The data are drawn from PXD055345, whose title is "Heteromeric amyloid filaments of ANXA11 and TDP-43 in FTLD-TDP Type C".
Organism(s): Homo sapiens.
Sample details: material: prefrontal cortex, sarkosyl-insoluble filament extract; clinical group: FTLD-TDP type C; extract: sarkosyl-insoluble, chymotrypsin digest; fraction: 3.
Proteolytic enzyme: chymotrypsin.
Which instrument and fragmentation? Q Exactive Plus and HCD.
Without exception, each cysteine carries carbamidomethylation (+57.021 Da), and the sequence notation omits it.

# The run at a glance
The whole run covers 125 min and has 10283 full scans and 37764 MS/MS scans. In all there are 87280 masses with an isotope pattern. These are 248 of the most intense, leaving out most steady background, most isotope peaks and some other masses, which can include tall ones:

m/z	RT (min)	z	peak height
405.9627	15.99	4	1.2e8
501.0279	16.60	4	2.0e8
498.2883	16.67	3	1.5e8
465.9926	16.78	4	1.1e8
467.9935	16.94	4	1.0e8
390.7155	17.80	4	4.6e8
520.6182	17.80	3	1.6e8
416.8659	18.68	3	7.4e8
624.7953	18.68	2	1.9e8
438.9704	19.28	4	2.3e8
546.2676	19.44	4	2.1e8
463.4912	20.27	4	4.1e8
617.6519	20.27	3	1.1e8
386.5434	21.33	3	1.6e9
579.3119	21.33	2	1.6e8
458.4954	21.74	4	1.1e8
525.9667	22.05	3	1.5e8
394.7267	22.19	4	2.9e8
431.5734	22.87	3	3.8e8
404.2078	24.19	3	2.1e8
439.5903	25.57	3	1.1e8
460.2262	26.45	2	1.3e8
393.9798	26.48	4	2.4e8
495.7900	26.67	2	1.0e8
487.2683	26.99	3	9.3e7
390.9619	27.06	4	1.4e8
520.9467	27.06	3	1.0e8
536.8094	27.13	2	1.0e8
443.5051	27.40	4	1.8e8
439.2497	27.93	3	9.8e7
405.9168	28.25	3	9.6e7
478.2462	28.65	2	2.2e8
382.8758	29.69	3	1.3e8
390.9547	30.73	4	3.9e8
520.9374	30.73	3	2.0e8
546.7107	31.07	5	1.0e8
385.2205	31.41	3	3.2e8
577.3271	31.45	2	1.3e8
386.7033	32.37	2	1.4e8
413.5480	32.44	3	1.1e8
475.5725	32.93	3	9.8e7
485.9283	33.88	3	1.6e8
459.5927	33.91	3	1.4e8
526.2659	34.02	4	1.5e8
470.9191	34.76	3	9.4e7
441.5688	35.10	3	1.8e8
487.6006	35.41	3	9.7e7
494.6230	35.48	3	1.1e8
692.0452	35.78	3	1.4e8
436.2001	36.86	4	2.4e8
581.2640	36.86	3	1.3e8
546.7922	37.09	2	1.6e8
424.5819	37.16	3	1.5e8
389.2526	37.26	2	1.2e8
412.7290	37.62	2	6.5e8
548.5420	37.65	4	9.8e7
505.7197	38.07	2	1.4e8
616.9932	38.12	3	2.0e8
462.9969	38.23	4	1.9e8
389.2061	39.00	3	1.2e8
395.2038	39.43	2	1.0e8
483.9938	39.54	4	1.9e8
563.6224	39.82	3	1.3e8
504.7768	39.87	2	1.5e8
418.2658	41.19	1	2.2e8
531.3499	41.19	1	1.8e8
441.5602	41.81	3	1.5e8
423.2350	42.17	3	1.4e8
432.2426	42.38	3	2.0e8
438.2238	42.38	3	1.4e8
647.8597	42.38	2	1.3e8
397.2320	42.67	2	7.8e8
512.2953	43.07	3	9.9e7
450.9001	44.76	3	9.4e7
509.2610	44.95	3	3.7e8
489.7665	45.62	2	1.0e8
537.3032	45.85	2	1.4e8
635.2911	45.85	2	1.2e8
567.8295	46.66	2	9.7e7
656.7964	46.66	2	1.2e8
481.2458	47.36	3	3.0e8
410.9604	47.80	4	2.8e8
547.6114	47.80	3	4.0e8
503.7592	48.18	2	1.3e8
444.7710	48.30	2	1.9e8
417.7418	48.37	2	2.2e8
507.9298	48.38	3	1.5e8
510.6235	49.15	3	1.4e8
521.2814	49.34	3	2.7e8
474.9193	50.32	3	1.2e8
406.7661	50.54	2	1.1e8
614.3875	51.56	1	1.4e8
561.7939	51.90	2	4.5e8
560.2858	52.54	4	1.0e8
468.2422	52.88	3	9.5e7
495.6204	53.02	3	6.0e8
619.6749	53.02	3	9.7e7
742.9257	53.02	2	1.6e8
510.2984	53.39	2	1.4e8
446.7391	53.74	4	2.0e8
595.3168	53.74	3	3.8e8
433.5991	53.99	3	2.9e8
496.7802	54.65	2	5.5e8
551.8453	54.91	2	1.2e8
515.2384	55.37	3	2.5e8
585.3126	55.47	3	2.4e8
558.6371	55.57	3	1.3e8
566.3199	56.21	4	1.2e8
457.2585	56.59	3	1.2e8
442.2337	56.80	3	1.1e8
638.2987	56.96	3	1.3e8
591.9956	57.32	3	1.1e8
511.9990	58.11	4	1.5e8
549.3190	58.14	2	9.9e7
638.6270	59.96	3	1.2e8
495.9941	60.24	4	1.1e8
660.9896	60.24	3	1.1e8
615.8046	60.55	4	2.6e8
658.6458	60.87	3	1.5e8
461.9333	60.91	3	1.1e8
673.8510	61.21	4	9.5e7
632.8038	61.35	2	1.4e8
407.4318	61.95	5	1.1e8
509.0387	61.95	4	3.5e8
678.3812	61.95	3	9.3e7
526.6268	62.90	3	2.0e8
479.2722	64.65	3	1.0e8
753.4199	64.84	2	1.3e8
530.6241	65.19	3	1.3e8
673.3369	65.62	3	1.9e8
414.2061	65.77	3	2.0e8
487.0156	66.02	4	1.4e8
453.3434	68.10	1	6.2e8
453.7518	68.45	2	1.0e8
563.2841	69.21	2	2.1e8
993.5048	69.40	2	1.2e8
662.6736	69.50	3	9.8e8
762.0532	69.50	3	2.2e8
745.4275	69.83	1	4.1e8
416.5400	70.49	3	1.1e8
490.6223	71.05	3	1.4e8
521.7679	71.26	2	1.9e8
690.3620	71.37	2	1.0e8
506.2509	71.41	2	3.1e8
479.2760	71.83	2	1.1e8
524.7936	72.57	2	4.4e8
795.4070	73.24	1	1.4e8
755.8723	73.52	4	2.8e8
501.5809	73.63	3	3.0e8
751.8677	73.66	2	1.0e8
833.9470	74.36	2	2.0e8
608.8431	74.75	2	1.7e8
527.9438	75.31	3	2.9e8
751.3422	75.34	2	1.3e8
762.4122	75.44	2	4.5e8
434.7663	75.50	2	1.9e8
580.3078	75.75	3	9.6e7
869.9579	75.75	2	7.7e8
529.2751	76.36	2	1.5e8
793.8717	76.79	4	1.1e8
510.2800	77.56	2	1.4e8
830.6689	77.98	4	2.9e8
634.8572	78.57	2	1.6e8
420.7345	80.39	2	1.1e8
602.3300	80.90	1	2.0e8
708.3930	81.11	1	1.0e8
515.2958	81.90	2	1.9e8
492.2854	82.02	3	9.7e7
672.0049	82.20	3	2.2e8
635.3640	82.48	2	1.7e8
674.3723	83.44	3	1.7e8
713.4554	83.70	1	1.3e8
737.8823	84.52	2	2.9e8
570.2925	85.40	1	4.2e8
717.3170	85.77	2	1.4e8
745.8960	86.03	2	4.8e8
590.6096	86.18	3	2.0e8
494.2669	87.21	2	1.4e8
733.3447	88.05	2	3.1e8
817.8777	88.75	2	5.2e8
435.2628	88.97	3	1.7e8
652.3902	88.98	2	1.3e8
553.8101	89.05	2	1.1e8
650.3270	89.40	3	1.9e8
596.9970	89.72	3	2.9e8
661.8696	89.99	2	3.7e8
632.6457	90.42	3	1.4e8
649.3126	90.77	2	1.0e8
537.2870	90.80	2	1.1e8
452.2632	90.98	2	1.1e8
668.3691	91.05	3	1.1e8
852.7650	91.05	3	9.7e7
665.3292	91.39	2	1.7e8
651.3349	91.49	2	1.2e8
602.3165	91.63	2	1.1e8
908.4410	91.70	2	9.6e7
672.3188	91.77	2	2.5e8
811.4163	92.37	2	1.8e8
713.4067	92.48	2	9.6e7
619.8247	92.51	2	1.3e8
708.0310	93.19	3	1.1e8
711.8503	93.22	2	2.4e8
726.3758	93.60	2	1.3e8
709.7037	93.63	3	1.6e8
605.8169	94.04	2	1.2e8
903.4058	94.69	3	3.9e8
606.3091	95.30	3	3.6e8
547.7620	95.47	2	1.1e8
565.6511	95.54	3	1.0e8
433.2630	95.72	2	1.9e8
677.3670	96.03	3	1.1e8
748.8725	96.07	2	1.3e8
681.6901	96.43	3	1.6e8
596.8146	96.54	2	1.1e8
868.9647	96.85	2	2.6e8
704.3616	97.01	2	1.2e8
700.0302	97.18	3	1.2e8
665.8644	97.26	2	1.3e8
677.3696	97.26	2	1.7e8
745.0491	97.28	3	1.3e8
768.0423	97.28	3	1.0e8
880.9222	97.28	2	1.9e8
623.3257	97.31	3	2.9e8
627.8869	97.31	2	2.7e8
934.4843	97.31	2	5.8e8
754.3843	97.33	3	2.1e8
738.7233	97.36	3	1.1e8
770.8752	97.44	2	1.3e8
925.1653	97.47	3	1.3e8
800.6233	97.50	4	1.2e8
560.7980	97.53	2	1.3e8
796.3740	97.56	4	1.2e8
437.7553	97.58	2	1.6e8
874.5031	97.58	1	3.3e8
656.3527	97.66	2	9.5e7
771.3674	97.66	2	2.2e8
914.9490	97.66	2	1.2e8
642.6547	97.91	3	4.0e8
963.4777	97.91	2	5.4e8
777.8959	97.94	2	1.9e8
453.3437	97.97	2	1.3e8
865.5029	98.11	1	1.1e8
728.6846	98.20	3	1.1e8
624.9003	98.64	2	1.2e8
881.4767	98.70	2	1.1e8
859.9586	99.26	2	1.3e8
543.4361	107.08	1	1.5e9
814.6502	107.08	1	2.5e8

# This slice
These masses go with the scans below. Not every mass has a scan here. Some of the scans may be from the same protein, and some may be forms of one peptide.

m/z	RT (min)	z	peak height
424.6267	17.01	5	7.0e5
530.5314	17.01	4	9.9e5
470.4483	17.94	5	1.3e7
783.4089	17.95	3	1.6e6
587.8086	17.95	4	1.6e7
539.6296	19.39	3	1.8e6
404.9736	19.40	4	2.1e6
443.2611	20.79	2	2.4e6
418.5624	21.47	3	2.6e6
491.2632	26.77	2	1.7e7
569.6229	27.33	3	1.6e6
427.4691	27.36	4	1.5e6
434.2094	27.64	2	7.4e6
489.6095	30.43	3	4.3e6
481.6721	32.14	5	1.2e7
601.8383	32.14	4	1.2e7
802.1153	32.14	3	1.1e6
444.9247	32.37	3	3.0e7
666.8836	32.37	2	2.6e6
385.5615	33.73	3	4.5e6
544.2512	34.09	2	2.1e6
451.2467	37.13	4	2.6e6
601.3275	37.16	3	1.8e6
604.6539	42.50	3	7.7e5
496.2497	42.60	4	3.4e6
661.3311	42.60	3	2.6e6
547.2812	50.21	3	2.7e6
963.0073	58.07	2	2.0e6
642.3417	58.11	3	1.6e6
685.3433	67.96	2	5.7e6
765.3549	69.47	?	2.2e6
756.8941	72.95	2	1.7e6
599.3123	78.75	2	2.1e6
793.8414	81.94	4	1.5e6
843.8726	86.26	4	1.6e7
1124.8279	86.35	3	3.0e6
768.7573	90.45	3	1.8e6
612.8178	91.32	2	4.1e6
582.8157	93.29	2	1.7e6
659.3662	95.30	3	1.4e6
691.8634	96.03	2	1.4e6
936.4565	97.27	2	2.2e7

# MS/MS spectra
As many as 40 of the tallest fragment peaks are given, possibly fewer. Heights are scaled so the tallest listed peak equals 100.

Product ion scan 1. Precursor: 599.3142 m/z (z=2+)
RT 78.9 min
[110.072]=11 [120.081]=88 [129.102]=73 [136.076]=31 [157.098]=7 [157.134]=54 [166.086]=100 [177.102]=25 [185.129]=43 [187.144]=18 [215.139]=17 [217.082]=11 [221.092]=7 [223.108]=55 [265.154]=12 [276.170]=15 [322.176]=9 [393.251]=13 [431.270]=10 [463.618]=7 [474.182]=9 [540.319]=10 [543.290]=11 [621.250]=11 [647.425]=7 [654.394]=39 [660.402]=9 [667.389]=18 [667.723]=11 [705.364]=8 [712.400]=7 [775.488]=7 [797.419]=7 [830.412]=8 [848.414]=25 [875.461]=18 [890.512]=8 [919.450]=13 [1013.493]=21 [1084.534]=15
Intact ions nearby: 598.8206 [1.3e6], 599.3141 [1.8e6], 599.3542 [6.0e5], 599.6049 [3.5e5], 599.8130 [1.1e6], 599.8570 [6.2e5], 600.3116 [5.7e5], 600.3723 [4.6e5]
Annotation: 166.086: y1, 265.154: y2, 393.251: y3, 540.319: y4, 797.419: y6, 1013.493: y8, 1084.534: y9, 185.129: b2, 157.134: a2, 217.082: int. SE, 276.170: int. FK, 474.182: int. SEEQ, 120.081: imm(F)
Best match: IASEEQFKVF
Certainty: secure, 99%

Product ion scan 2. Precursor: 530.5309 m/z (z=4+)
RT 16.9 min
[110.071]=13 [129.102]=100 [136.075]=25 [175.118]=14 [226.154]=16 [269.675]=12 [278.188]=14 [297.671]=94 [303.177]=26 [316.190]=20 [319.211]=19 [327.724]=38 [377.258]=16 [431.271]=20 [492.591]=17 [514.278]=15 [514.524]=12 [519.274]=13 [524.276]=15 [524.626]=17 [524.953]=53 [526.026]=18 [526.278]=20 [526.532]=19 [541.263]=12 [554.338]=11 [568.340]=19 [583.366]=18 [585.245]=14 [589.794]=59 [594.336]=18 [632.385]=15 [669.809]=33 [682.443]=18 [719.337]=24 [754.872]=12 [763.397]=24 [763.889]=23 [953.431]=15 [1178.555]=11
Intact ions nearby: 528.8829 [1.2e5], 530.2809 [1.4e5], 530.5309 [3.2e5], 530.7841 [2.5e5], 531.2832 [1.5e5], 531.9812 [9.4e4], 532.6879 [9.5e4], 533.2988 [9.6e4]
Annotation: 175.118: y1, 303.177: y2, 431.271: y3, 594.336: y4, 297.671: y4++, 953.431: y7, 541.263: y8++, 589.794: y9++, 669.809: y10++, 719.337: y11++, 583.366: b5, 763.397: b13++, 754.872: b13-NH3++, 526.026: precursor-H2O++++, 526.278: precursor-NH3++++, 226.154: int. PK, 136.075: imm(Y), 526.532: precursor-NH3++++ iso1
Best match: QRKAVVVCPKDEDYKQR
Certainty: secure, 99%

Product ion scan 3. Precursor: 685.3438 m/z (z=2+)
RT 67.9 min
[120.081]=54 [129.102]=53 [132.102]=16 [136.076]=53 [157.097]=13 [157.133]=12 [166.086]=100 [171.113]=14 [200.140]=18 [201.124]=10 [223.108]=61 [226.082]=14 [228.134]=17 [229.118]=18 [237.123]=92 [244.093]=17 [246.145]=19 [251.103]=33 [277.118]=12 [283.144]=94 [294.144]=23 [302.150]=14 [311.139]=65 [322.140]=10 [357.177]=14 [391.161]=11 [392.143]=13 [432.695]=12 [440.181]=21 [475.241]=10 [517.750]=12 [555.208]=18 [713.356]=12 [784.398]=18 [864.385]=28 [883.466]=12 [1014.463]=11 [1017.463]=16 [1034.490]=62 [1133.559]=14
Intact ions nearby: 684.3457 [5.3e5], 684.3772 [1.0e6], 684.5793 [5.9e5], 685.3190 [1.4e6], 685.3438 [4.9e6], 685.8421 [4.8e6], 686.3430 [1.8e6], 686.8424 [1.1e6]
Annotation: 166.086: y1, 237.123: y2, 251.103: b2, 322.140: b3, 864.385: b8, 432.695: b8++, 1034.490: b10, 517.750: b10++, 1133.559: b11, 302.150: b6-H2O++, 1017.463: b10-NH3, 223.108: a2, 294.144: a3, 129.102: int. GV-CO, 157.097: int. GV, 171.113: int. LG, 200.140: int. AK, 201.124: int. DL-CO, 228.134: int. GVA, 229.118: int. DL, 244.093: int. QD, 357.177: int. QDL, 120.081: imm(F), 136.076: imm(Y)
Best match: SYAKNGQDLGVAF
Certainty: secure, 99%

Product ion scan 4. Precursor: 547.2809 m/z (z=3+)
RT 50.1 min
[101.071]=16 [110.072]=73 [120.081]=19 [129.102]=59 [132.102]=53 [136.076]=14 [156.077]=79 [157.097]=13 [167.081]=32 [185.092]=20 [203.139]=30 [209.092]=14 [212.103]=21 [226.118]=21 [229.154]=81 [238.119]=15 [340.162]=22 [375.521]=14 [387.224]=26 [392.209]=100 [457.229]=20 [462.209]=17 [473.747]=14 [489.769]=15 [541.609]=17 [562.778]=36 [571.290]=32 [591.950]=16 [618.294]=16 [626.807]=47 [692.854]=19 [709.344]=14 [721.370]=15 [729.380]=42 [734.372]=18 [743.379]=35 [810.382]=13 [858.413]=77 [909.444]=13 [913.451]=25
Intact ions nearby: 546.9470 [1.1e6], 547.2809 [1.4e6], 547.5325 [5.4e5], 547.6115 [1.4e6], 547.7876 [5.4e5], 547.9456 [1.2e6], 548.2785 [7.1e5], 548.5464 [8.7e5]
Annotation: 132.102: y1, 203.139: y2, 387.224: y4, 913.451: b8, 457.229: b8++, 562.778: b10++, 626.807: b11++, 226.118: b2-NH3, 618.294: b11-NH3++, 340.162: int. PNQ, 101.071: imm(Q), 110.072: imm(H), 120.081: imm(F)
Best match: NKTVEHGFPNQPSAL isolated at M+1
Certainty: probable, 90%

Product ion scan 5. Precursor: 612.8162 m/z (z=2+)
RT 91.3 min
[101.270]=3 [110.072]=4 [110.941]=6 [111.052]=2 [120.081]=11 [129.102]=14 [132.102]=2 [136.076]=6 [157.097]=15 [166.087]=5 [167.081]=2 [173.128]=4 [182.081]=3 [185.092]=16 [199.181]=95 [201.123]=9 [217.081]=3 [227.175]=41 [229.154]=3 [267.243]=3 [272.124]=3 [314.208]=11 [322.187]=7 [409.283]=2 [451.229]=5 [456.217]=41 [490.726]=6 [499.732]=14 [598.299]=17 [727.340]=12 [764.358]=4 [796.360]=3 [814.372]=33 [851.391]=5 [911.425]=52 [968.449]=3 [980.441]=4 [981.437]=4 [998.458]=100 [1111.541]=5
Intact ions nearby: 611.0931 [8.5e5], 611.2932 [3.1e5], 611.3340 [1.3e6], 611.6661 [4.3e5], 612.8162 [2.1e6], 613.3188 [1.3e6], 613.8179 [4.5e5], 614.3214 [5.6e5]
Annotation: 166.087: y1, 322.187: y2, 451.229: y3, 598.299: y4, 727.340: y5, 814.372: y6, 911.425: y7, 456.217: y7++, 998.458: y8, 499.732: y8++, 1111.541: y9, 227.175: b2, 314.208: b3, 796.360: y6-H2O, 980.441: y8-H2O, 981.437: y8-NH3, 490.726: y8-H2O++, 199.181: a2, 157.097: int. SP-CO, 167.081: int. SP-H2O, 173.128: int. IS-CO, 185.092: int. SP, 201.123: int. IS, 217.081: int. SE, 272.124: int. SPS, 120.081: imm(F)
Best match: LISPSEFERF
Certainty: secure, 99%

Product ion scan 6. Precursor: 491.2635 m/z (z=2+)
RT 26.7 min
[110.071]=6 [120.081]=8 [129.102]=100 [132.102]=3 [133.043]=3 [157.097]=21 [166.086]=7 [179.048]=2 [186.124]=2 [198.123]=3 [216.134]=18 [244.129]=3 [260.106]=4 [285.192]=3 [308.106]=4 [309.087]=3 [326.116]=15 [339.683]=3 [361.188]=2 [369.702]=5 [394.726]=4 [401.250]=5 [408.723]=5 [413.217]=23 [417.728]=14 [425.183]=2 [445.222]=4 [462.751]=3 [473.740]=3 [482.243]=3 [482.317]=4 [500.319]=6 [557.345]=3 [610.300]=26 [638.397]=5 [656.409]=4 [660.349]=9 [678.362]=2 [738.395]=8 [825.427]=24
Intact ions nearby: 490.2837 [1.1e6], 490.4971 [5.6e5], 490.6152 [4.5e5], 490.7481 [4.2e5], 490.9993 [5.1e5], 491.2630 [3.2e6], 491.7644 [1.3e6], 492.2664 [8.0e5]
Annotation: 166.086: y1, 326.116: y2, 425.183: y3, 610.300: y5, 738.395: y6, 369.702: y6++, 825.427: y7, 413.217: y7++, 462.751: y8++, 157.097: b2, 244.129: b3, 557.345: b6, 656.409: b7, 408.723: b8++, 308.106: y2-H2O, 361.188: y6-NH3++, 638.397: b7-H2O, 129.102: a2, 216.134: a3, 186.124: int. KG, 260.106: int. VC, 285.192: int. GKV, 401.250: int. SKGK, 445.222: int. GKVC, 120.081: imm(F), 133.043: imm(C(cam))
Best match: GVSKGKVCF
Certainty: secure, 99%

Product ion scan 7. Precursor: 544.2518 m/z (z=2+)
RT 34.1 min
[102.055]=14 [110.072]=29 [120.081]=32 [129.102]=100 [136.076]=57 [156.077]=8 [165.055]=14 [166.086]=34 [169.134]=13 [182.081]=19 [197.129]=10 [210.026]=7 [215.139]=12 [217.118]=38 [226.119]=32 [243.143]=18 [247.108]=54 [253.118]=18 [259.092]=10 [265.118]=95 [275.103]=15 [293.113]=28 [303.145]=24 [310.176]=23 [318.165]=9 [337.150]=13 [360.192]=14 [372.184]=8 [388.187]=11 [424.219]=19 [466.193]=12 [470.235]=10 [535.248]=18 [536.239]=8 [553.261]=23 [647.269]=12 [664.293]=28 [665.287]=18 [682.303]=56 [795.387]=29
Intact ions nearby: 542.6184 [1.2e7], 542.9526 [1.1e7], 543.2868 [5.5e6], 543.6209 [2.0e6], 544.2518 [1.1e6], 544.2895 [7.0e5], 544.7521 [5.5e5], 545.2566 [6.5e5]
Annotation: 182.081: y1, 310.176: y2, 424.219: y3, 553.261: y4, 682.303: y5, 795.387: y6, 293.113: b2, 535.248: y4-H2O, 536.239: y4-NH3, 275.103: b2-H2O, 388.187: b3-H2O, 102.055: a1, 265.118: a2, 243.143: int. NK, 259.092: int. EE, 136.076: imm(Y)
Best match: EYIEENKY
Certainty: secure, 99%

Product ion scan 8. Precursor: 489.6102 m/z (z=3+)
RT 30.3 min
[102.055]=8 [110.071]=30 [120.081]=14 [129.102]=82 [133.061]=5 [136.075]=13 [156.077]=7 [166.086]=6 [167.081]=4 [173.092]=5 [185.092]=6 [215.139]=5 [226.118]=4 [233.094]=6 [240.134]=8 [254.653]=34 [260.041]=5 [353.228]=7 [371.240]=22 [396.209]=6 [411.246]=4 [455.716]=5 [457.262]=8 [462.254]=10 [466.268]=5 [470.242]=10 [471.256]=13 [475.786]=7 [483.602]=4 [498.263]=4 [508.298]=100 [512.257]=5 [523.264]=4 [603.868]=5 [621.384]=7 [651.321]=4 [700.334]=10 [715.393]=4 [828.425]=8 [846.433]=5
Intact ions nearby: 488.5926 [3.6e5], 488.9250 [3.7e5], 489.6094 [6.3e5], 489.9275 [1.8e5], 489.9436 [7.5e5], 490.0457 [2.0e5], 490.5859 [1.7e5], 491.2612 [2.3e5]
Annotation: 156.077: y1, 411.246: y3, 508.298: y4, 254.653: y4++, 621.384: y5, 603.868: y10++, 846.433: b7, 470.242: b4-H2O, 700.334: b6-H2O, 828.425: b7-H2O, 471.256: b8-H2O++, 102.055: a1, 233.094: a2, 483.602: precursor-H2O+++, 353.228: int. PVR, 110.071: imm(H)
Best match: EMKVTEKIPVRH
Certainty: probable, 90%

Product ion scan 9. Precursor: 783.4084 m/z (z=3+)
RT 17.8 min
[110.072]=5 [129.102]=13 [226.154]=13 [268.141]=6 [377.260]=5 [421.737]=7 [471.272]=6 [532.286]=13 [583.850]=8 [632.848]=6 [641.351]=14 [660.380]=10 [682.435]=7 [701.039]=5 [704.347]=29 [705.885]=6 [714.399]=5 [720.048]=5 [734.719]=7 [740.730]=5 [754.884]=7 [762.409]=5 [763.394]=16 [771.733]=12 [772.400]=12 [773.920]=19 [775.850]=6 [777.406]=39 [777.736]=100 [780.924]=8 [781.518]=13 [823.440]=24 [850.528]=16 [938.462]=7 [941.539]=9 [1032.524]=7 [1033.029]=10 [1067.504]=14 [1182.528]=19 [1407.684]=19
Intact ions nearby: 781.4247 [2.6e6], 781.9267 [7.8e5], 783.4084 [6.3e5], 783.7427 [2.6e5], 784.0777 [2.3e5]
Against scan 2, this peptide measures about 229.11 Da heavier. Shared peaks include scan 2's b13++. Moved by the same mass, divided by the ion's charge: that scan's y2 to 532.286 (y4 here), y3 to 660.380 (y5 here), y4 to 823.440 (y6 here), y7 to 1182.528 (y9 here), y9++ to 704.347 (y11++ here).
Annotation: 532.286: y4, 660.380: y5, 823.440: y6, 938.462: y7, 1067.504: y8, 1182.528: y9, 1407.684: y11, 704.347: y11++, 1032.524: y17++, 682.435: b6, 781.518: b7, 941.539: b8, 471.272: b8++, 583.850: b10++, 641.351: b11++, 705.885: b12++, 763.394: b13++, 775.850: y12-NH3++, 268.141: b2-NH3, 632.848: b11-NH3++, 754.884: b13-NH3++, 777.406: precursor-H2O+++, 777.736: precursor-NH3+++, 226.154: int. PK, 1033.029: y17++ iso1
Best match: QRKAVVVCPKDEDYKQRTQ
Certainty: secure, 99%

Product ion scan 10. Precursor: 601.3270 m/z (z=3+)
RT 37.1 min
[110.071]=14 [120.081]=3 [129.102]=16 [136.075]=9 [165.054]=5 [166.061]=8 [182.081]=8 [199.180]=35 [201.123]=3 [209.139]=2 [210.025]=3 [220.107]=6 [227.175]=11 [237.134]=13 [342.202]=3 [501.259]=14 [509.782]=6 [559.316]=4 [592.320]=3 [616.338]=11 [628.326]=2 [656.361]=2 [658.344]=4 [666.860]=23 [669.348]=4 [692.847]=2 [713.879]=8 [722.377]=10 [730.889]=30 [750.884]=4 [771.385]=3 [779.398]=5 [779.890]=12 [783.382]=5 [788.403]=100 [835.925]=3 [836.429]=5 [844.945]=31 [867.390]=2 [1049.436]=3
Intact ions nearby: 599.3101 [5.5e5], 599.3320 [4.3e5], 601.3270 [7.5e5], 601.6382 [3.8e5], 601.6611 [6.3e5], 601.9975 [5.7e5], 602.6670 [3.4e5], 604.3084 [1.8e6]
Annotation: 509.782: y9++, 559.316: y10++, 616.338: y11++, 666.860: y12++, 730.889: y13++, 788.403: y14++, 844.945: y15++, 227.175: b2, 342.202: b3, 658.344: y12-NH3++, 722.377: y13-NH3++, 779.398: y14-H2O++, 779.890: y14-NH3++, 836.429: y15-NH3++, 199.180: a2
Best match: ILDQTNVSAAAQRRKM
Certainty: probable, 90%

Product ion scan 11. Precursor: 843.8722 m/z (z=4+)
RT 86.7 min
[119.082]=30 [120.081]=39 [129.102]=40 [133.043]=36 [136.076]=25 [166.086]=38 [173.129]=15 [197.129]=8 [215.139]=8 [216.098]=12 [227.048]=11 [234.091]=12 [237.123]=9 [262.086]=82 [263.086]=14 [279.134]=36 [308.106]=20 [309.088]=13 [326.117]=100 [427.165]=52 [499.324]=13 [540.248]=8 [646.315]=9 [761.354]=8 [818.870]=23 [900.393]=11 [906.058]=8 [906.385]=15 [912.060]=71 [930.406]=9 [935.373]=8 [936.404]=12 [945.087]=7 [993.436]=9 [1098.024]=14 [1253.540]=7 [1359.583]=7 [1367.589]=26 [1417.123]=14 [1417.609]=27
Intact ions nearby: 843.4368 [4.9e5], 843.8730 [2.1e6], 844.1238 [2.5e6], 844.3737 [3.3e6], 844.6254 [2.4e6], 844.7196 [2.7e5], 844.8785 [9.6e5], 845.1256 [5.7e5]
Annotation: 166.086: y1, 326.117: y2, 427.165: y3, 540.248: y4, 499.324: b5, 646.315: b11++, 761.354: b13++, 818.870: b14++, 900.393: b15++, 993.436: b17++, 1367.589: b23++, 912.060: b23+++, 1417.123: b24++, 945.087: b24+++, 308.106: y2-H2O, 173.129: a2, 197.129: int. IT-H2O, 215.139: int. IT, 234.091: int. TC-CO, 262.086: int. TC, 120.081: imm(F), 133.043: imm(C(cam)), 136.076: imm(Y)
Best match: SLKGIKTCNCETEDYGEKFDENDVITCF
Certainty: probable, 90%

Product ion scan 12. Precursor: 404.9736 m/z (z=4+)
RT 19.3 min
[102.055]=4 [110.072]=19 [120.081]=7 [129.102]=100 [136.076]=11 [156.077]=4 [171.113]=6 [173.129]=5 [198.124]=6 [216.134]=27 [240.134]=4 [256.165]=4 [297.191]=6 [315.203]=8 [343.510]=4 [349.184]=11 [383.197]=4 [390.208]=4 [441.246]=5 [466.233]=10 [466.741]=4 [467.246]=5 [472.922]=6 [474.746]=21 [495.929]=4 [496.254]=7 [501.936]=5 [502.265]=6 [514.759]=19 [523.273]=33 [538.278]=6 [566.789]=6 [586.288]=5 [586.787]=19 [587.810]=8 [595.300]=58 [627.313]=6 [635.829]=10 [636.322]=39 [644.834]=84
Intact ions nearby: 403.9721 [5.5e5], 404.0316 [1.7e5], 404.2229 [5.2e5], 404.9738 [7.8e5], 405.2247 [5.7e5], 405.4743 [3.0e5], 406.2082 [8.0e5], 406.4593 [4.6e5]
Annotation: 390.208: y3, 474.746: y8++, 523.273: y9++, 349.184: y9+++, 566.789: y10++, 595.300: y11++, 644.834: y12++, 472.922: y13+++, 501.936: y14+++, 466.233: y8-NH3++, 514.759: y9-NH3++, 586.288: y11-H2O++, 586.787: y11-NH3++, 635.829: y12-H2O++, 636.322: y12-NH3++, 173.129: a2, 198.124: int. SK-H2O, 216.134: int. SK, 297.191: int. SKV-H2O, 315.203: int. SKV
Best match: LSKVGSPSSRIDRTN
Certainty: secure, 99%

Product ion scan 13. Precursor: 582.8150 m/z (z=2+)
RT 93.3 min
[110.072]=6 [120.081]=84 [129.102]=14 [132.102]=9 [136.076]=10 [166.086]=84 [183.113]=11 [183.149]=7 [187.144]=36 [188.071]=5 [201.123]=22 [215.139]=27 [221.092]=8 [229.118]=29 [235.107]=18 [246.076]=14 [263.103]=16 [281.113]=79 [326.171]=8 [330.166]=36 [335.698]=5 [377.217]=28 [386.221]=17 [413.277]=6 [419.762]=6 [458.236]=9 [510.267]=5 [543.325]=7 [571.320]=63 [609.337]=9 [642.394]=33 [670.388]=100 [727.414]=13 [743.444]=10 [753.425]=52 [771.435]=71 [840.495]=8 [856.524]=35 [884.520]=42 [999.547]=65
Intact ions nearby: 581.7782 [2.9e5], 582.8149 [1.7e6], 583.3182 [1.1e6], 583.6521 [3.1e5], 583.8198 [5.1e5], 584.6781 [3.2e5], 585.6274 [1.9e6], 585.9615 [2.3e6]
Annotation: 166.086: y1, 281.113: y2, 458.236: b4, 571.320: b5, 670.388: b6, 335.698: b6++, 771.435: b7, 386.221: b7++, 884.520: b8, 999.547: b9, 263.103: y2-H2O, 753.425: b7-H2O, 377.217: b7-H2O++, 543.325: a5, 642.394: a6, 743.444: a7, 856.524: a8, 183.113: int. VT-H2O, 187.144: int. TL-CO, 201.123: int. VT, 215.139: int. TL, 229.118: int. LD, 330.166: int. TLD, 120.081: imm(F)
Best match: RAETLVTLDF
Certainty: secure, 99%

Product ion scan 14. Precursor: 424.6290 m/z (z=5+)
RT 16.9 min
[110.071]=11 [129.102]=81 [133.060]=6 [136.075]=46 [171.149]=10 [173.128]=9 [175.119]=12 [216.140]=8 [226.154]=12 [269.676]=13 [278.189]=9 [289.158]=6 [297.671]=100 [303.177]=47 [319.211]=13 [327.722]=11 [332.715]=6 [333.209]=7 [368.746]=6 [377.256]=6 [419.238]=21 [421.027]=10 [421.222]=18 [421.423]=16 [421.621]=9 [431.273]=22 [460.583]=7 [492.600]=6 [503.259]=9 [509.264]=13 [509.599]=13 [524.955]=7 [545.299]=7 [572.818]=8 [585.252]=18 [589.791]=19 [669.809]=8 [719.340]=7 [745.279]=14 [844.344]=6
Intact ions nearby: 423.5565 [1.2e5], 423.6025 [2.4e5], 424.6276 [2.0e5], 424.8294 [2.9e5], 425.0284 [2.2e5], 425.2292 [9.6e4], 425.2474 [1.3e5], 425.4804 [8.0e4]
Same neutral mass as scan 2, at another charge and at about the same time. The peaks in common include scan 2's y1, y2, y3, y4++, y9++, y10++ and y11++.
Annotation: 175.119: y1, 303.177: y2, 431.273: y3, 216.140: y3++, 297.671: y4++, 589.791: y9++, 669.809: y10++, 719.340: y11++, 509.264: b13+++, 289.158: y4-NH3++, 332.715: b6-H2O++, 333.209: b6-NH3++, 421.027: precursor-H2O^5, 421.222: precursor-NH3^5, 226.154: int. PK, 585.252: int. PKDED, 136.075: imm(Y), 421.423: precursor-NH3^5 iso1, 421.621: precursor-NH3^5 iso2, 509.599: b13+++ iso1
Best match: QRKAVVVCPKDEDYKQR
Certainty: probable, 90%

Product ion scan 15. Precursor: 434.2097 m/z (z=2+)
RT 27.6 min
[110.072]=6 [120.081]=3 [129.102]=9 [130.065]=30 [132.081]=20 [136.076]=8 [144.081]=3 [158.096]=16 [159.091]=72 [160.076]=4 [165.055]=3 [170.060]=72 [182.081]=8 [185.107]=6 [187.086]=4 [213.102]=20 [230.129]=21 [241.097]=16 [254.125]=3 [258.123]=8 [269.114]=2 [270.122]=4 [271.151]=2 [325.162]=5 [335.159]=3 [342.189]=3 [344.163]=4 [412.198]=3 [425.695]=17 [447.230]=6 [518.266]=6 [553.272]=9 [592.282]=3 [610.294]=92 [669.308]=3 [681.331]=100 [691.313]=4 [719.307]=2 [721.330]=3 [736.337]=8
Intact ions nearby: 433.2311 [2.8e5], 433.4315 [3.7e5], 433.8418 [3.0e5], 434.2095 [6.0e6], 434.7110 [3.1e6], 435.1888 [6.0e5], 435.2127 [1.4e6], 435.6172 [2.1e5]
Annotation: 182.081: y1, 269.114: y2, 553.272: y5, 610.294: y6, 681.331: y7, 258.123: b2, 592.282: y6-H2O, 669.308: b7-NH3, 335.159: b7-NH3++, 230.129: a2, 425.695: precursor-NH3++, 271.151: int. GGR, 342.189: int. AGGR, 136.076: imm(Y), 159.091: imm(W)
Best match: WAGGRASY
Certainty: secure, 99%

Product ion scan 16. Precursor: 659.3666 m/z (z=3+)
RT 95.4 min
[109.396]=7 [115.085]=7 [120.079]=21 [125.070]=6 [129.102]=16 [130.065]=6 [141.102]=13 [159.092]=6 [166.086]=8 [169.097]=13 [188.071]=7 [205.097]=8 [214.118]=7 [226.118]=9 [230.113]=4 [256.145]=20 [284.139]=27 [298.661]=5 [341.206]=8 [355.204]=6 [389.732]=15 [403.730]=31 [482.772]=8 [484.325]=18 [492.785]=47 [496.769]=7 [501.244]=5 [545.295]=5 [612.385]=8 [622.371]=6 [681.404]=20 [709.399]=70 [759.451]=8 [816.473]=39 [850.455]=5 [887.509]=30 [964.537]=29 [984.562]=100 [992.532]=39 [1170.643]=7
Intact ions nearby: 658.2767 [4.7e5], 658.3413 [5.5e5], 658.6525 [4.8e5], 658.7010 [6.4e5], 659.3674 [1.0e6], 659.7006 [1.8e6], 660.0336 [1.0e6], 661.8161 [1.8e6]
Annotation: 484.325: y4, 612.385: y5, 759.451: y6, 816.473: y7, 887.509: y8, 984.562: y9, 492.785: y9++, 1170.643: y10, 298.661: b6++, 709.399: b7, 355.204: b7++, 403.730: b8++, 992.532: b9, 496.769: b9++, 545.295: b10++, 681.404: a7, 964.537: a9, 141.102: int. PA-CO, 169.097: int. PA, 205.097: int. GF, 226.118: int. QP, 256.145: int. PW-CO, 284.139: int. PW, 501.244: int. PAGFQ, 622.371: int. PRTGPL, 120.079: imm(F), 159.092: imm(W)
Best match: SPRTGPLPWPAGFQPRVL
Certainty: secure, 99%

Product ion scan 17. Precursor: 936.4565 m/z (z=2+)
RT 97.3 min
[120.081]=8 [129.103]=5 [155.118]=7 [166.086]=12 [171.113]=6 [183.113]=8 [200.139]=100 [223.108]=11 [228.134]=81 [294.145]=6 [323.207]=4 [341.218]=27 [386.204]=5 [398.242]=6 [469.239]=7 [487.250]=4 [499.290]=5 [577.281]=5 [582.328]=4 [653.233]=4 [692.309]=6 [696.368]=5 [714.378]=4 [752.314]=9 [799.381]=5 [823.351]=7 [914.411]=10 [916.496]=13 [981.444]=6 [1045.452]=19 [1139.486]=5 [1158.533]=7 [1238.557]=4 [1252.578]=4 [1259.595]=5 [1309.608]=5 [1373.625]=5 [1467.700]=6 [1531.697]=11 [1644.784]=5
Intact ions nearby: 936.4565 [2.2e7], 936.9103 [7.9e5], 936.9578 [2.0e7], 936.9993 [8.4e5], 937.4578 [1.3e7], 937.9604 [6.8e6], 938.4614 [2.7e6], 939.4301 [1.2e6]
Annotation: 166.086: y1, 223.108: y2, 294.145: y3, 799.381: y7, 914.411: y8, 1045.452: y9, 1158.533: y10, 1259.595: y11, 1373.625: y12, 1531.697: y14, 1644.784: y15, 228.134: b2, 341.218: b3, 398.242: b4, 499.290: b5, 714.378: b7, 1467.700: y14-CH4SO, 323.207: b3-H2O, 696.368: b7-H2O, 200.139: a2, 171.113: int. LG, 386.204: int. LGTN, 120.081: imm(F)
Best match: NILGTNTIMDKMM[Oxidation]VAGF
Certainty: uncertain, 50%
Next best: NILGTNTIMDKM[Oxidation]MVAGF (uncertain, 45%)
Positional isomers that this scan does not fully resolve.

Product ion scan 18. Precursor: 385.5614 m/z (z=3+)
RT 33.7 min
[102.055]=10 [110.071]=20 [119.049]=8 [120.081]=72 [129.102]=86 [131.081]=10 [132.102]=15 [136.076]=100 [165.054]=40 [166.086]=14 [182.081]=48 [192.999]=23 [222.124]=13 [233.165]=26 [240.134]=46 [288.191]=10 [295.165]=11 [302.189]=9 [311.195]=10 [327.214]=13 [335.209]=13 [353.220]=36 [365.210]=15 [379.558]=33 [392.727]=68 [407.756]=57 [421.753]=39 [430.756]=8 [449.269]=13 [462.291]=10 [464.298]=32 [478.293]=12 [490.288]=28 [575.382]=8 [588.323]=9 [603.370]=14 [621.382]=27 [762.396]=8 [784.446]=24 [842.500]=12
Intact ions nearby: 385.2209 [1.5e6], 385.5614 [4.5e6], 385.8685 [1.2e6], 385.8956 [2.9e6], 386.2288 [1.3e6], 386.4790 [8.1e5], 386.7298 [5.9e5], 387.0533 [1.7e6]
Annotation: 182.081: y1, 295.165: y2, 588.323: y4, 784.446: y6, 392.727: y6++, 449.269: y7++, 430.756: b7++, 240.134: b2-H2O, 353.220: b3-H2O, 842.500: b7-H2O, 421.753: b7-H2O++, 478.293: b8-H2O++, 102.055: a1, 379.558: precursor-H2O+++, 490.288: int. PVRH, 603.370: int. PVRHL, 110.071: imm(H), 136.076: imm(Y)
Best match: EKIPVRHLY
Certainty: secure, 99%

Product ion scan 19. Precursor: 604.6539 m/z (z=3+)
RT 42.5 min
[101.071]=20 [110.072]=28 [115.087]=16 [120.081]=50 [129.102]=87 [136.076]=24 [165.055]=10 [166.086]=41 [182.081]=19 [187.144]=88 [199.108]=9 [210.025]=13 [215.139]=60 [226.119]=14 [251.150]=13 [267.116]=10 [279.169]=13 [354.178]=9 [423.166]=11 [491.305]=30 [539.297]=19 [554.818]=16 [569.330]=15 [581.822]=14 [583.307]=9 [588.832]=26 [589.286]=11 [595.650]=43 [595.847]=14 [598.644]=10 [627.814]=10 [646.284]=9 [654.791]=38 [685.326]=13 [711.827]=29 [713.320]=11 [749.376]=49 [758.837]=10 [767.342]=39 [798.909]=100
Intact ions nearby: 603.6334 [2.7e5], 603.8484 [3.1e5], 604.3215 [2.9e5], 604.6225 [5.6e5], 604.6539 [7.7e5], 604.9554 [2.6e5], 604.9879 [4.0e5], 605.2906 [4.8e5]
Annotation: 182.081: y1, 713.320: y5, 627.814: y10++, 685.326: y11++, 749.376: y12++, 798.909: y13++, 215.139: b2, 279.169: b5++, 187.144: a2, 598.644: precursor-NH3+++, 136.076: imm(Y)
Best match: TLVKDRNVATPRDYY isolated at M+1
Certainty: probable, 90%

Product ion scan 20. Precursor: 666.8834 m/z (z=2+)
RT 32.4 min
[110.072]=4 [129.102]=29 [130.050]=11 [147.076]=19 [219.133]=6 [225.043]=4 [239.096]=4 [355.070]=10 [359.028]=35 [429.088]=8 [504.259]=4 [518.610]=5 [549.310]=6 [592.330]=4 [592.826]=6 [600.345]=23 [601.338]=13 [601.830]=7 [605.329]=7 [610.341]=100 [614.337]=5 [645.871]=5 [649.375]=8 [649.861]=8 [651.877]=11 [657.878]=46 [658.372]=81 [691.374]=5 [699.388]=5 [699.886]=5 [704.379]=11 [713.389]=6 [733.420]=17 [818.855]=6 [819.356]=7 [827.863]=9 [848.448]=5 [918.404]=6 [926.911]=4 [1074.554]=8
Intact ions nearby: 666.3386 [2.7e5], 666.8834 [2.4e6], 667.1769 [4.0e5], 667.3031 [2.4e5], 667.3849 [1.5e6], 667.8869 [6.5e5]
Annotation: nothing assigned
Best match: unassigned

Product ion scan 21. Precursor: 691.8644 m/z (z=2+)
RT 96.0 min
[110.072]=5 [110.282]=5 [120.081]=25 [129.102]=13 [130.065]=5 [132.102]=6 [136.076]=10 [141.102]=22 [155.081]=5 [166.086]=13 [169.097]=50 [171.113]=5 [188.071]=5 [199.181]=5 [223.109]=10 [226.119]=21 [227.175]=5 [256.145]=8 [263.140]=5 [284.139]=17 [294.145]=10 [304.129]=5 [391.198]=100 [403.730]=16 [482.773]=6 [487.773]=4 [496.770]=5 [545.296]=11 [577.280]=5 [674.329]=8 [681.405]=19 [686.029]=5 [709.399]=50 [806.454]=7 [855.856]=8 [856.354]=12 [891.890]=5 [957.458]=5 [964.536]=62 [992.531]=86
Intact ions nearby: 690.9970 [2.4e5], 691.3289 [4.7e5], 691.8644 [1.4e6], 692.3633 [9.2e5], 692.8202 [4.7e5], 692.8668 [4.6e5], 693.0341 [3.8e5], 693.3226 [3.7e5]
Compared with scan 16, the neutral mass is about 593.36 Da lighter. Shared peaks include that scan's b7, b8++, b9, b9++ and b10++. Moved by the same mass: that scan's y6 to 166.086 (y1 here), y7 to 223.109 (y2 here), y8 to 294.145 (y3 here), y9 to 391.198 (y4 here), y10 to 577.280 (y5 here).
Annotation: 166.086: y1, 223.109: y2, 294.145: y3, 391.198: y4, 577.280: y5, 674.329: y6, 709.399: b7, 806.454: b8, 403.730: b8++, 992.531: b9, 496.770: b9++, 545.296: b10++, 681.405: a7, 964.536: a9, 141.102: int. PA-CO, 155.081: int. GP, 169.097: int. PA, 226.119: int. PAG, 256.145: int. PW-CO, 284.139: int. PW, 120.081: imm(F)
Best match: SPRTGPLPWPAGF
Certainty: secure, 99%

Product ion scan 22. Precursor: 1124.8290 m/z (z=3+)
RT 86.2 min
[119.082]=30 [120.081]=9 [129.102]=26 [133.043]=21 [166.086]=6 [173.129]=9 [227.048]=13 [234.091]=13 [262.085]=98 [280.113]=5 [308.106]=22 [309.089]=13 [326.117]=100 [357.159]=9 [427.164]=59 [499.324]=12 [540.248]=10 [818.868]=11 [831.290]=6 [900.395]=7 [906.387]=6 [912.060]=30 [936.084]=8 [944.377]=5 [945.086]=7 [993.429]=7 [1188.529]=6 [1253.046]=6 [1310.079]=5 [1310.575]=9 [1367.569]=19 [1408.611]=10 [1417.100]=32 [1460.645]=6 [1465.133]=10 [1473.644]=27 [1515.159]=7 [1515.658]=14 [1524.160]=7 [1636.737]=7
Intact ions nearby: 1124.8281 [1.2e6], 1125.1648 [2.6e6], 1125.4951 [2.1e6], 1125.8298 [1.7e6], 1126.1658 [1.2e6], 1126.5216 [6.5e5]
Same neutral mass as scan 11, at another charge. Recurring here: scan 11's b15++, b17++, b23++, b24++, y1, y2, y3 and y4.
Annotation: 166.086: y1, 326.117: y2, 427.164: y3, 540.248: y4, 499.324: b5, 1636.737: b14, 818.868: b14++, 900.395: b15++, 993.429: b17++, 1188.529: b20++, 1253.046: b21++, 1310.079: b22++, 1367.569: b23++, 1417.100: b24++, 1473.644: b25++, 1524.160: b26++, 308.106: y2-H2O, 1408.611: b24-NH3++, 1465.133: b25-NH3++, 1515.159: b26-H2O++, 1515.658: b26-NH3++, 173.129: a2, 234.091: int. TC-CO, 262.085: int. TC, 120.081: imm(F), 133.043: imm(C(cam)), 1310.575: b22++ iso1
Best match: SLKGIKTCNCETEDYGEKFDENDVITCF
Certainty: probable, 90%

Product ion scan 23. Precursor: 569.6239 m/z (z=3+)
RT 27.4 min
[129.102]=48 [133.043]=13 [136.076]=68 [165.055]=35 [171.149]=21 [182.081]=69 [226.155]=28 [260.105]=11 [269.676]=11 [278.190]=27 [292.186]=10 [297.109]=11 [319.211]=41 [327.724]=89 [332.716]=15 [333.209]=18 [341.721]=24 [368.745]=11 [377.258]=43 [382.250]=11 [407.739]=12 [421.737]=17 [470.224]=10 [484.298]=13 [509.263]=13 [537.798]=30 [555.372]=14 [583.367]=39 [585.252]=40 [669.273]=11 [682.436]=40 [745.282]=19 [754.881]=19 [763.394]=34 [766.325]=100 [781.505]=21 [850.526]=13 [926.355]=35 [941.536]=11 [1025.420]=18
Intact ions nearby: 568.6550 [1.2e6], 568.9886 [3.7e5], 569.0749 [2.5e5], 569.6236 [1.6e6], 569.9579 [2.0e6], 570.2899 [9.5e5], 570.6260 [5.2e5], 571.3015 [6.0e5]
Against scan 9, this peptide measures about 641.35 Da lighter. Recurring here: scan 9's b6, b7, b8 and b13++. Shifted by that mass: that scan's y6 to 182.081 (y1 here), y7 to 297.109 (y2 here), y11 to 766.325 (y6 here).
Annotation: 182.081: y1, 297.109: y2, 669.273: y5, 766.325: y6, 926.355: y7, 1025.420: y8, 484.298: b4, 583.367: b5, 292.186: b5++, 682.436: b6, 341.721: b6++, 781.505: b7, 941.536: b8, 763.394: b13++, 332.716: b6-H2O++, 333.209: b6-NH3++, 382.250: b7-H2O++, 754.881: b13-NH3++, 555.372: a5, 226.155: int. PK, 260.105: int. VC, 470.224: int. PKDE, 585.252: int. PKDED, 133.043: imm(C(cam)), 136.076: imm(Y)
Best match: QRKAVVVCPKDEDY
Certainty: secure, 99%

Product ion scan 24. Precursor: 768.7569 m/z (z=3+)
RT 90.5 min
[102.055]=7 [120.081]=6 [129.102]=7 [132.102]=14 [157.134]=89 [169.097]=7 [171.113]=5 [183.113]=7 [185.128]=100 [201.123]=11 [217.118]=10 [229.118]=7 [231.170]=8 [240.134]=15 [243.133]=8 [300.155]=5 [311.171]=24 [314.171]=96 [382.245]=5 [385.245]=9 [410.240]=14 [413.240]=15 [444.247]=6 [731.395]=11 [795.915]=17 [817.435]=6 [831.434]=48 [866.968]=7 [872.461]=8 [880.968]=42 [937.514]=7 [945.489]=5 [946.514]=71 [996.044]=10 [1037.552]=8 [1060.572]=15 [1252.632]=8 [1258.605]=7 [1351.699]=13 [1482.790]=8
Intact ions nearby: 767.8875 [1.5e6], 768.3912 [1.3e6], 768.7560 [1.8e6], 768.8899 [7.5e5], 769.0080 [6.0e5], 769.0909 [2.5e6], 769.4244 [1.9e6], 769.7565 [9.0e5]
Annotation: 132.102: y1, 231.170: y2, 1482.790: y14, 946.514: y19++, 996.044: y20++, 1060.572: y21++, 185.128: b2, 314.171: b3, 413.240: b4, 937.514: b19++, 1037.552: b21++, 157.134: a2, 385.245: a4, 169.097: int. PA, 171.113: int. AV, 201.123: int. EV-CO, 229.118: int. EV, 240.134: int. PAA, 243.133: int. LE, 300.155: int. AVE, 311.171: int. PAAA, 410.240: int. PAAAV, 102.055: imm(E)
Best match: ALEVPAAAVGGEKRPEQAVEAVL
Certainty: probable, 90%

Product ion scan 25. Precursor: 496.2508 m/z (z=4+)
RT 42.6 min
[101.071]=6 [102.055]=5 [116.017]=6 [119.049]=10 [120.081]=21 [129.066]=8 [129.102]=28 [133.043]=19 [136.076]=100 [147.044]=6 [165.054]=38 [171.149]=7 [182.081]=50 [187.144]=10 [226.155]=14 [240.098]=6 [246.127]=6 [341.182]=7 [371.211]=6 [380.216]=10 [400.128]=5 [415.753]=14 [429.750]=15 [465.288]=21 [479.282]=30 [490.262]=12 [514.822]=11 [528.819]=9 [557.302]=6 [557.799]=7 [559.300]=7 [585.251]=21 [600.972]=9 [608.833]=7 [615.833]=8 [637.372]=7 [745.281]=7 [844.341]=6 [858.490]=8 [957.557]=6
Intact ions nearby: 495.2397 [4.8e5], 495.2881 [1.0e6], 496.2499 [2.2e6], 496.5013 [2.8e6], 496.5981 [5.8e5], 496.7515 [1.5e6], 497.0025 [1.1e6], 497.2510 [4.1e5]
Against scan 23, this peptide measures about 275.12 Da heavier. Shared peaks include scan 23's y1. Shifted by that mass, divided by the ion's charge: that scan's b5 to 858.490 (b8 here), b5++ to 429.750 (b8++ here), b6 to 957.557 (b9 here), b6++ to 479.282 (b9++ here).
Annotation: 182.081: y1, 129.066: b2, 380.216: b7++, 858.490: b8, 429.750: b8++, 957.557: b9, 479.282: b9++, 528.819: b10++, 608.833: b11++, 600.972: b16+++, 371.211: b7-H2O++, 101.071: a2, 226.155: int. PK, 341.182: int. PKD, 585.251: int. PKDED, 102.055: imm(E), 120.081: imm(F), 133.043: imm(C(cam)), 136.076: imm(Y)
Best match: AGFQRKAVVVCPKDEDY
Certainty: probable, 90%

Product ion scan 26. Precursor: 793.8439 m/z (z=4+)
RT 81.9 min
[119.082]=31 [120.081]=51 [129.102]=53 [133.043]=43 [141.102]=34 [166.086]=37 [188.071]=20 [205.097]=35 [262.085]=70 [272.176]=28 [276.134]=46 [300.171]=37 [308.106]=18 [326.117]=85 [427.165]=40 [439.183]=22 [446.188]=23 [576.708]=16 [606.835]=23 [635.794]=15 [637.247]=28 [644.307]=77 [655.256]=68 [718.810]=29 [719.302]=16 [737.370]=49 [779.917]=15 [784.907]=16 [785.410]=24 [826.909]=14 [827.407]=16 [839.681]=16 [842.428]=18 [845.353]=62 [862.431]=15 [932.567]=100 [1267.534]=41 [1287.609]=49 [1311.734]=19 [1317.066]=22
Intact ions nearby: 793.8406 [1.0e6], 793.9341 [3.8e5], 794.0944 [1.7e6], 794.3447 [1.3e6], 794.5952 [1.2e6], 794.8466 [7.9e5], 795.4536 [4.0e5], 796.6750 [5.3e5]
Compared with scan 11, the neutral mass is about 200.11 Da lighter. The peaks in common include scan 11's y1, y2 and y3. Shifted by that mass, divided by the ion's charge: that scan's b14++ to 718.810 (b12++ here), b23++ to 1267.534 (b21++ here), b23+++ to 845.353 (b21+++ here), b24++ to 1317.066 (b22++ here).
Annotation: 166.086: y1, 326.117: y2, 427.165: y3, 718.810: b12++, 1267.534: b21++, 845.353: b21+++, 1317.066: b22++, 308.106: y2-H2O, 141.102: b3-H2O++, 120.081: imm(F), 133.043: imm(C(cam))
Best match: KGIKTCNCETEDYGEKFDENDVITCF
Certainty: uncertain, 60%
Next best: something else (uncertain, 40%)

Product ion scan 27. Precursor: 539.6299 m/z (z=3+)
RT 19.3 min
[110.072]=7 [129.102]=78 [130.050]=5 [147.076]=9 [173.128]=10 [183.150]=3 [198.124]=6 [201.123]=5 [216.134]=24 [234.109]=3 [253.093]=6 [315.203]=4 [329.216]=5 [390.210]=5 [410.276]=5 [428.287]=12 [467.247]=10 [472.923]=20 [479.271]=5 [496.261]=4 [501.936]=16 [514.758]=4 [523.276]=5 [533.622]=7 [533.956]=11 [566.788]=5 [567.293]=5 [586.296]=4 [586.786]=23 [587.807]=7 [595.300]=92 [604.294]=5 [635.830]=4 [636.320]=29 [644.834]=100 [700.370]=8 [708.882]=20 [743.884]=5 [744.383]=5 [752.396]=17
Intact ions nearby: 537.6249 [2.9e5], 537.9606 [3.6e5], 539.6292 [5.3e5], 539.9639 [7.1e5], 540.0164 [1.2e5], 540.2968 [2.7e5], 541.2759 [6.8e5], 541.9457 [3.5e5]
Same neutral mass as scan 12, at another charge and at about the same time. The peaks in common include that scan's y3, y9++, y10++, y11++, y12++, y13+++ and y14+++.
Annotation: 234.109: y2, 390.210: y3, 523.276: y9++, 566.788: y10++, 595.300: y11++, 644.834: y12++, 708.882: y13++, 472.923: y13+++, 752.396: y14++, 501.936: y14+++, 201.123: b2, 329.216: b3, 428.287: b4, 514.758: y9-NH3++, 586.296: y11-H2O++, 586.786: y11-NH3++, 635.830: y12-H2O++, 636.320: y12-NH3++, 700.370: y13-NH3++, 743.884: y14-NH3++, 410.276: b4-H2O, 173.128: a2, 533.622: precursor-H2O+++, 533.956: precursor-NH3+++, 198.124: int. SK-H2O, 216.134: int. SK, 315.203: int. SKV, 567.293: y10++ iso1, 744.383: y14-NH3++ iso1
Best match: LSKVGSPSSRIDRTN
Certainty: secure, 99%

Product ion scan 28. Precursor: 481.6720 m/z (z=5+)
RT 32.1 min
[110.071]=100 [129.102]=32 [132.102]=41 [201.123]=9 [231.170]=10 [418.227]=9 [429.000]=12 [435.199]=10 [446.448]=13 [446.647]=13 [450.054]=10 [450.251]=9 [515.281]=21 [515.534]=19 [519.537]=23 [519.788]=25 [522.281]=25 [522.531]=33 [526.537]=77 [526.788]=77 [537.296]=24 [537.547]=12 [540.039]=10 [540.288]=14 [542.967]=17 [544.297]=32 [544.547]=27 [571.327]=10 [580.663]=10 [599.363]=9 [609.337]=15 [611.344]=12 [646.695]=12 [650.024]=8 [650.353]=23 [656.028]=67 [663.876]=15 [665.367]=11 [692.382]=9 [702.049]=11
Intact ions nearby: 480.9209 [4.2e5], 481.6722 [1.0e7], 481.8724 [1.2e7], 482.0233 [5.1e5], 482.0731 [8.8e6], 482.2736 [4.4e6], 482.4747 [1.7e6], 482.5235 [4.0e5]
Annotation: 132.102: y1, 231.170: y2, 665.367: y6, 599.363: b10++, 663.876: b11++, 692.382: b12++, 542.967: b14+++, 580.663: b15+++, 656.028: b17+++, 435.199: int. PEHA, 110.071: imm(H)
Best match: KQRTQKKAEVEGKDLPEHAVL
Certainty: probable, 90%

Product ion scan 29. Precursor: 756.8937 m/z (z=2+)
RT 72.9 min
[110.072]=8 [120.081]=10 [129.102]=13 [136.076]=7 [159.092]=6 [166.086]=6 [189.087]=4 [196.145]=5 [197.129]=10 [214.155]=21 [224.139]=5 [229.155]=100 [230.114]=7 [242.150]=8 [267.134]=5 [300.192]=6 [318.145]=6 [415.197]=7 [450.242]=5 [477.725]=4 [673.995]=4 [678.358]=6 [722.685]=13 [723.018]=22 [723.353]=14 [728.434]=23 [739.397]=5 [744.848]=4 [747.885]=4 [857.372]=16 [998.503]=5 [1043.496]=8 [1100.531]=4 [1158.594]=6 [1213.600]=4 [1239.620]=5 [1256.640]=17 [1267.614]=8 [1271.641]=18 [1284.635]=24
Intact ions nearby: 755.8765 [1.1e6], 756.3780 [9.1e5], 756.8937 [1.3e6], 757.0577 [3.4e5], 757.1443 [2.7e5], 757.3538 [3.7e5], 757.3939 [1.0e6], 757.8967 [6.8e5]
Annotation: 229.155: y2, 300.192: y3, 1271.641: y13, 242.150: b2, 998.503: b9, 1213.600: b12, 1284.635: b13, 224.139: b2-H2O, 1267.614: b13-NH3, 214.155: a2, 1256.640: a13, 747.885: precursor-H2O++, 230.114: int. ASA, 120.081: imm(F)
Best match: QLPSRPGFDGASAPL
Certainty: probable, 90%

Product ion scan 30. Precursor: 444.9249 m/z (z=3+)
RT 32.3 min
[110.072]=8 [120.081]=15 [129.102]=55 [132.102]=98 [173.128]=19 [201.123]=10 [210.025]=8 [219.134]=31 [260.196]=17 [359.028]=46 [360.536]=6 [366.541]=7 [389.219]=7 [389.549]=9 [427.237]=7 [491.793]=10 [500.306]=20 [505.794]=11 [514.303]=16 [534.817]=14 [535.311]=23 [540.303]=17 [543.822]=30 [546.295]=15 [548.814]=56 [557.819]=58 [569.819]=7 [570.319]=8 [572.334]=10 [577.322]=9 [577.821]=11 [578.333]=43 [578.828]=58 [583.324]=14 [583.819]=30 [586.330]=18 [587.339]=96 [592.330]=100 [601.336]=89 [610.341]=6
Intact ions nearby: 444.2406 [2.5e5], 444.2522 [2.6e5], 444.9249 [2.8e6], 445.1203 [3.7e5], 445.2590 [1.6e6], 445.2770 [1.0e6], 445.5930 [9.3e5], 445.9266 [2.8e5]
Annotation: 132.102: y1, 219.134: y2, 577.322: y6, 546.295: y10++, 514.303: b9++, 557.819: b10++, 601.336: b11++, 201.123: y2-H2O, 583.324: b5-NH3, 505.794: b9-NH3++, 548.814: b10-H2O++, 592.330: b11-H2O++
Best match: KISRDRLSASSL
Certainty: probable, 90%

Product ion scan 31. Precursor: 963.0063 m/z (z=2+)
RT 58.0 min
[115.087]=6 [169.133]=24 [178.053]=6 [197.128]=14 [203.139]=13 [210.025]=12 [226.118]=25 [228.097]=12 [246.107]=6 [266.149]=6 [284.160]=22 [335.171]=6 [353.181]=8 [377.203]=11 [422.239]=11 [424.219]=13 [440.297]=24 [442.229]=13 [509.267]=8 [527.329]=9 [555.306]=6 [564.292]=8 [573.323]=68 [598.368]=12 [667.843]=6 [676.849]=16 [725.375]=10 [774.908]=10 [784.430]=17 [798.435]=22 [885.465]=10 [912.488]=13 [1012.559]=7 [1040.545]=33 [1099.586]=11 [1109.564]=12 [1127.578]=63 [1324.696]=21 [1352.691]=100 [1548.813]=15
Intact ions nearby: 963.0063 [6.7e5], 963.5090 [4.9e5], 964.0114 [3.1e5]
Annotation: 203.139: y2, 377.203: y4, 573.323: y6, 798.435: y8, 885.465: y9, 440.297: b4, 527.329: b5, 598.368: b6, 784.430: b8, 912.488: b9, 1040.545: b10, 1127.578: b11, 564.292: b11++, 1352.691: b13, 676.849: b13++, 725.375: b14++, 1548.813: b15, 774.908: b15++, 1109.564: b11-H2O, 667.843: b13-H2O++, 1099.586: a11, 1324.696: a13, 169.133: int. PV-CO, 197.128: int. PV, 226.118: int. PQ, 228.097: int. SSA-H2O, 246.107: int. SSA, 266.149: int. PVS-H2O, 284.160: int. PVS, 422.239: int. PQPV, 442.229: int. PVSSA
Best match: ARIVSAGEQQSPQPVSSAL
Certainty: secure, 99%

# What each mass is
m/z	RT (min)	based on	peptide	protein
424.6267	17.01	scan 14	QRKAVVVCPKDEDYKQR	HNRNPU
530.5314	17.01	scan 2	QRKAVVVCPKDEDYKQR	HNRNPU
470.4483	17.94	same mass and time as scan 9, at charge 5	QRKAVVVCPKDEDYKQRTQ	HNRNPU
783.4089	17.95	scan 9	QRKAVVVCPKDEDYKQRTQ	HNRNPU
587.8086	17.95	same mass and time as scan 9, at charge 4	QRKAVVVCPKDEDYKQRTQ	HNRNPU
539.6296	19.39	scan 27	LSKVGSPSSRIDRTN	ACYP2
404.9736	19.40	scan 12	LSKVGSPSSRIDRTN	ACYP2
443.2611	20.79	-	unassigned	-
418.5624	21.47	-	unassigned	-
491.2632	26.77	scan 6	GVSKGKVCF	HNRNPU
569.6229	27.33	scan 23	QRKAVVVCPKDEDY	HNRNPU
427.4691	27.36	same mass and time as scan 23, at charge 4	QRKAVVVCPKDEDY	HNRNPU
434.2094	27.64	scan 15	WAGGRASY	HNRNPU
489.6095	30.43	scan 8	EMKVTEKIPVRH	HNRNPU
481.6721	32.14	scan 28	KQRTQKKAEVEGKDLPEHAVL	HNRNPU
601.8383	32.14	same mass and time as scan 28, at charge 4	KQRTQKKAEVEGKDLPEHAVL	HNRNPU
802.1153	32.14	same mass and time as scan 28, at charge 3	KQRTQKKAEVEGKDLPEHAVL	HNRNPU
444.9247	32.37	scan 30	KISRDRLSASSL	HNRNPU
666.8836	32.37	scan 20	unassigned	-
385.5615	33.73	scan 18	EKIPVRHLY	HNRNPU
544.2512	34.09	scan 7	EYIEENKY	HNRNPU
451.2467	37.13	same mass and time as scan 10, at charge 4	ILDQTNVSAAAQRRKM	HNRNPU
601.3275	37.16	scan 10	ILDQTNVSAAAQRRKM	HNRNPU
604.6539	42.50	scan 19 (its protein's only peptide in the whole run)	TLVKDRNVATPRDYY isolated at M+1	PYGM (rests on one peptide)
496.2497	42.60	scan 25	AGFQRKAVVVCPKDEDY	HNRNPU
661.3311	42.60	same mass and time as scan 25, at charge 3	AGFQRKAVVVCPKDEDY	HNRNPU
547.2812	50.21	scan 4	NKTVEHGFPNQPSAL isolated at M+1	LLGL1
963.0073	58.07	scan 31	ARIVSAGEQQSPQPVSSAL	LLGL1
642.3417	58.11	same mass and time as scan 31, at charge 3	ARIVSAGEQQSPQPVSSAL	LLGL1
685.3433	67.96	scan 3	SYAKNGQDLGVAF	HNRNPU
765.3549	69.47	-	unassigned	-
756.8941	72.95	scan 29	QLPSRPGFDGASAPL	LLGL1
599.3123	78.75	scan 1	IASEEQFKVF	LLGL1
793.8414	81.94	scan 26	KGIKTCNCETEDYGEKFDENDVITCF (uncertain)	HNRNPU, if the peptide is right
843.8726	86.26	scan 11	SLKGIKTCNCETEDYGEKFDENDVITCF	HNRNPU
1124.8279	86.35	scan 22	SLKGIKTCNCETEDYGEKFDENDVITCF	HNRNPU
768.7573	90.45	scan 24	ALEVPAAAVGGEKRPEQAVEAVL	LLGL1
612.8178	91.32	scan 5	LISPSEFERF	LLGL1 (or a close relative)
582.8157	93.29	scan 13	RAETLVTLDF	LLGL1
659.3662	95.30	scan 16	SPRTGPLPWPAGFQPRVL	LLGL1
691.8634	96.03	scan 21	SPRTGPLPWPAGF	LLGL1
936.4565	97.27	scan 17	NILGTNTIMDKMM[Oxidation]VAGF (site uncertain)	HNRNPU

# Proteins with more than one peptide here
- Scans 1, 4, 5, 13, 16, 21, 24, 29 and 31: 9 peptides of Lethal(2) giant larvae protein homolog 1 (LLGL1, Q15334). These scans cover residues 26-40, 120-134, 327-336, 410-428, 575-592, 756-778, 827-836 and 926-935 of its 1064 residues. 1 of the peptides could also come from a close relative.
- Scans 2, 3, 6, 7, 8, 9, 10, 11, 14, 15, 17, 18, 22, 23, 25, 28 and 30: 15 peptides of Heterogeneous nuclear ribonucleoprotein U (HNRNPU, Q00839). These scans cover residues 259-266, 300-311, 320-350, 382-409, 420-432, 526-542, 578-593 and 597-634 of its 825 residues. Scan 26 may belong here too.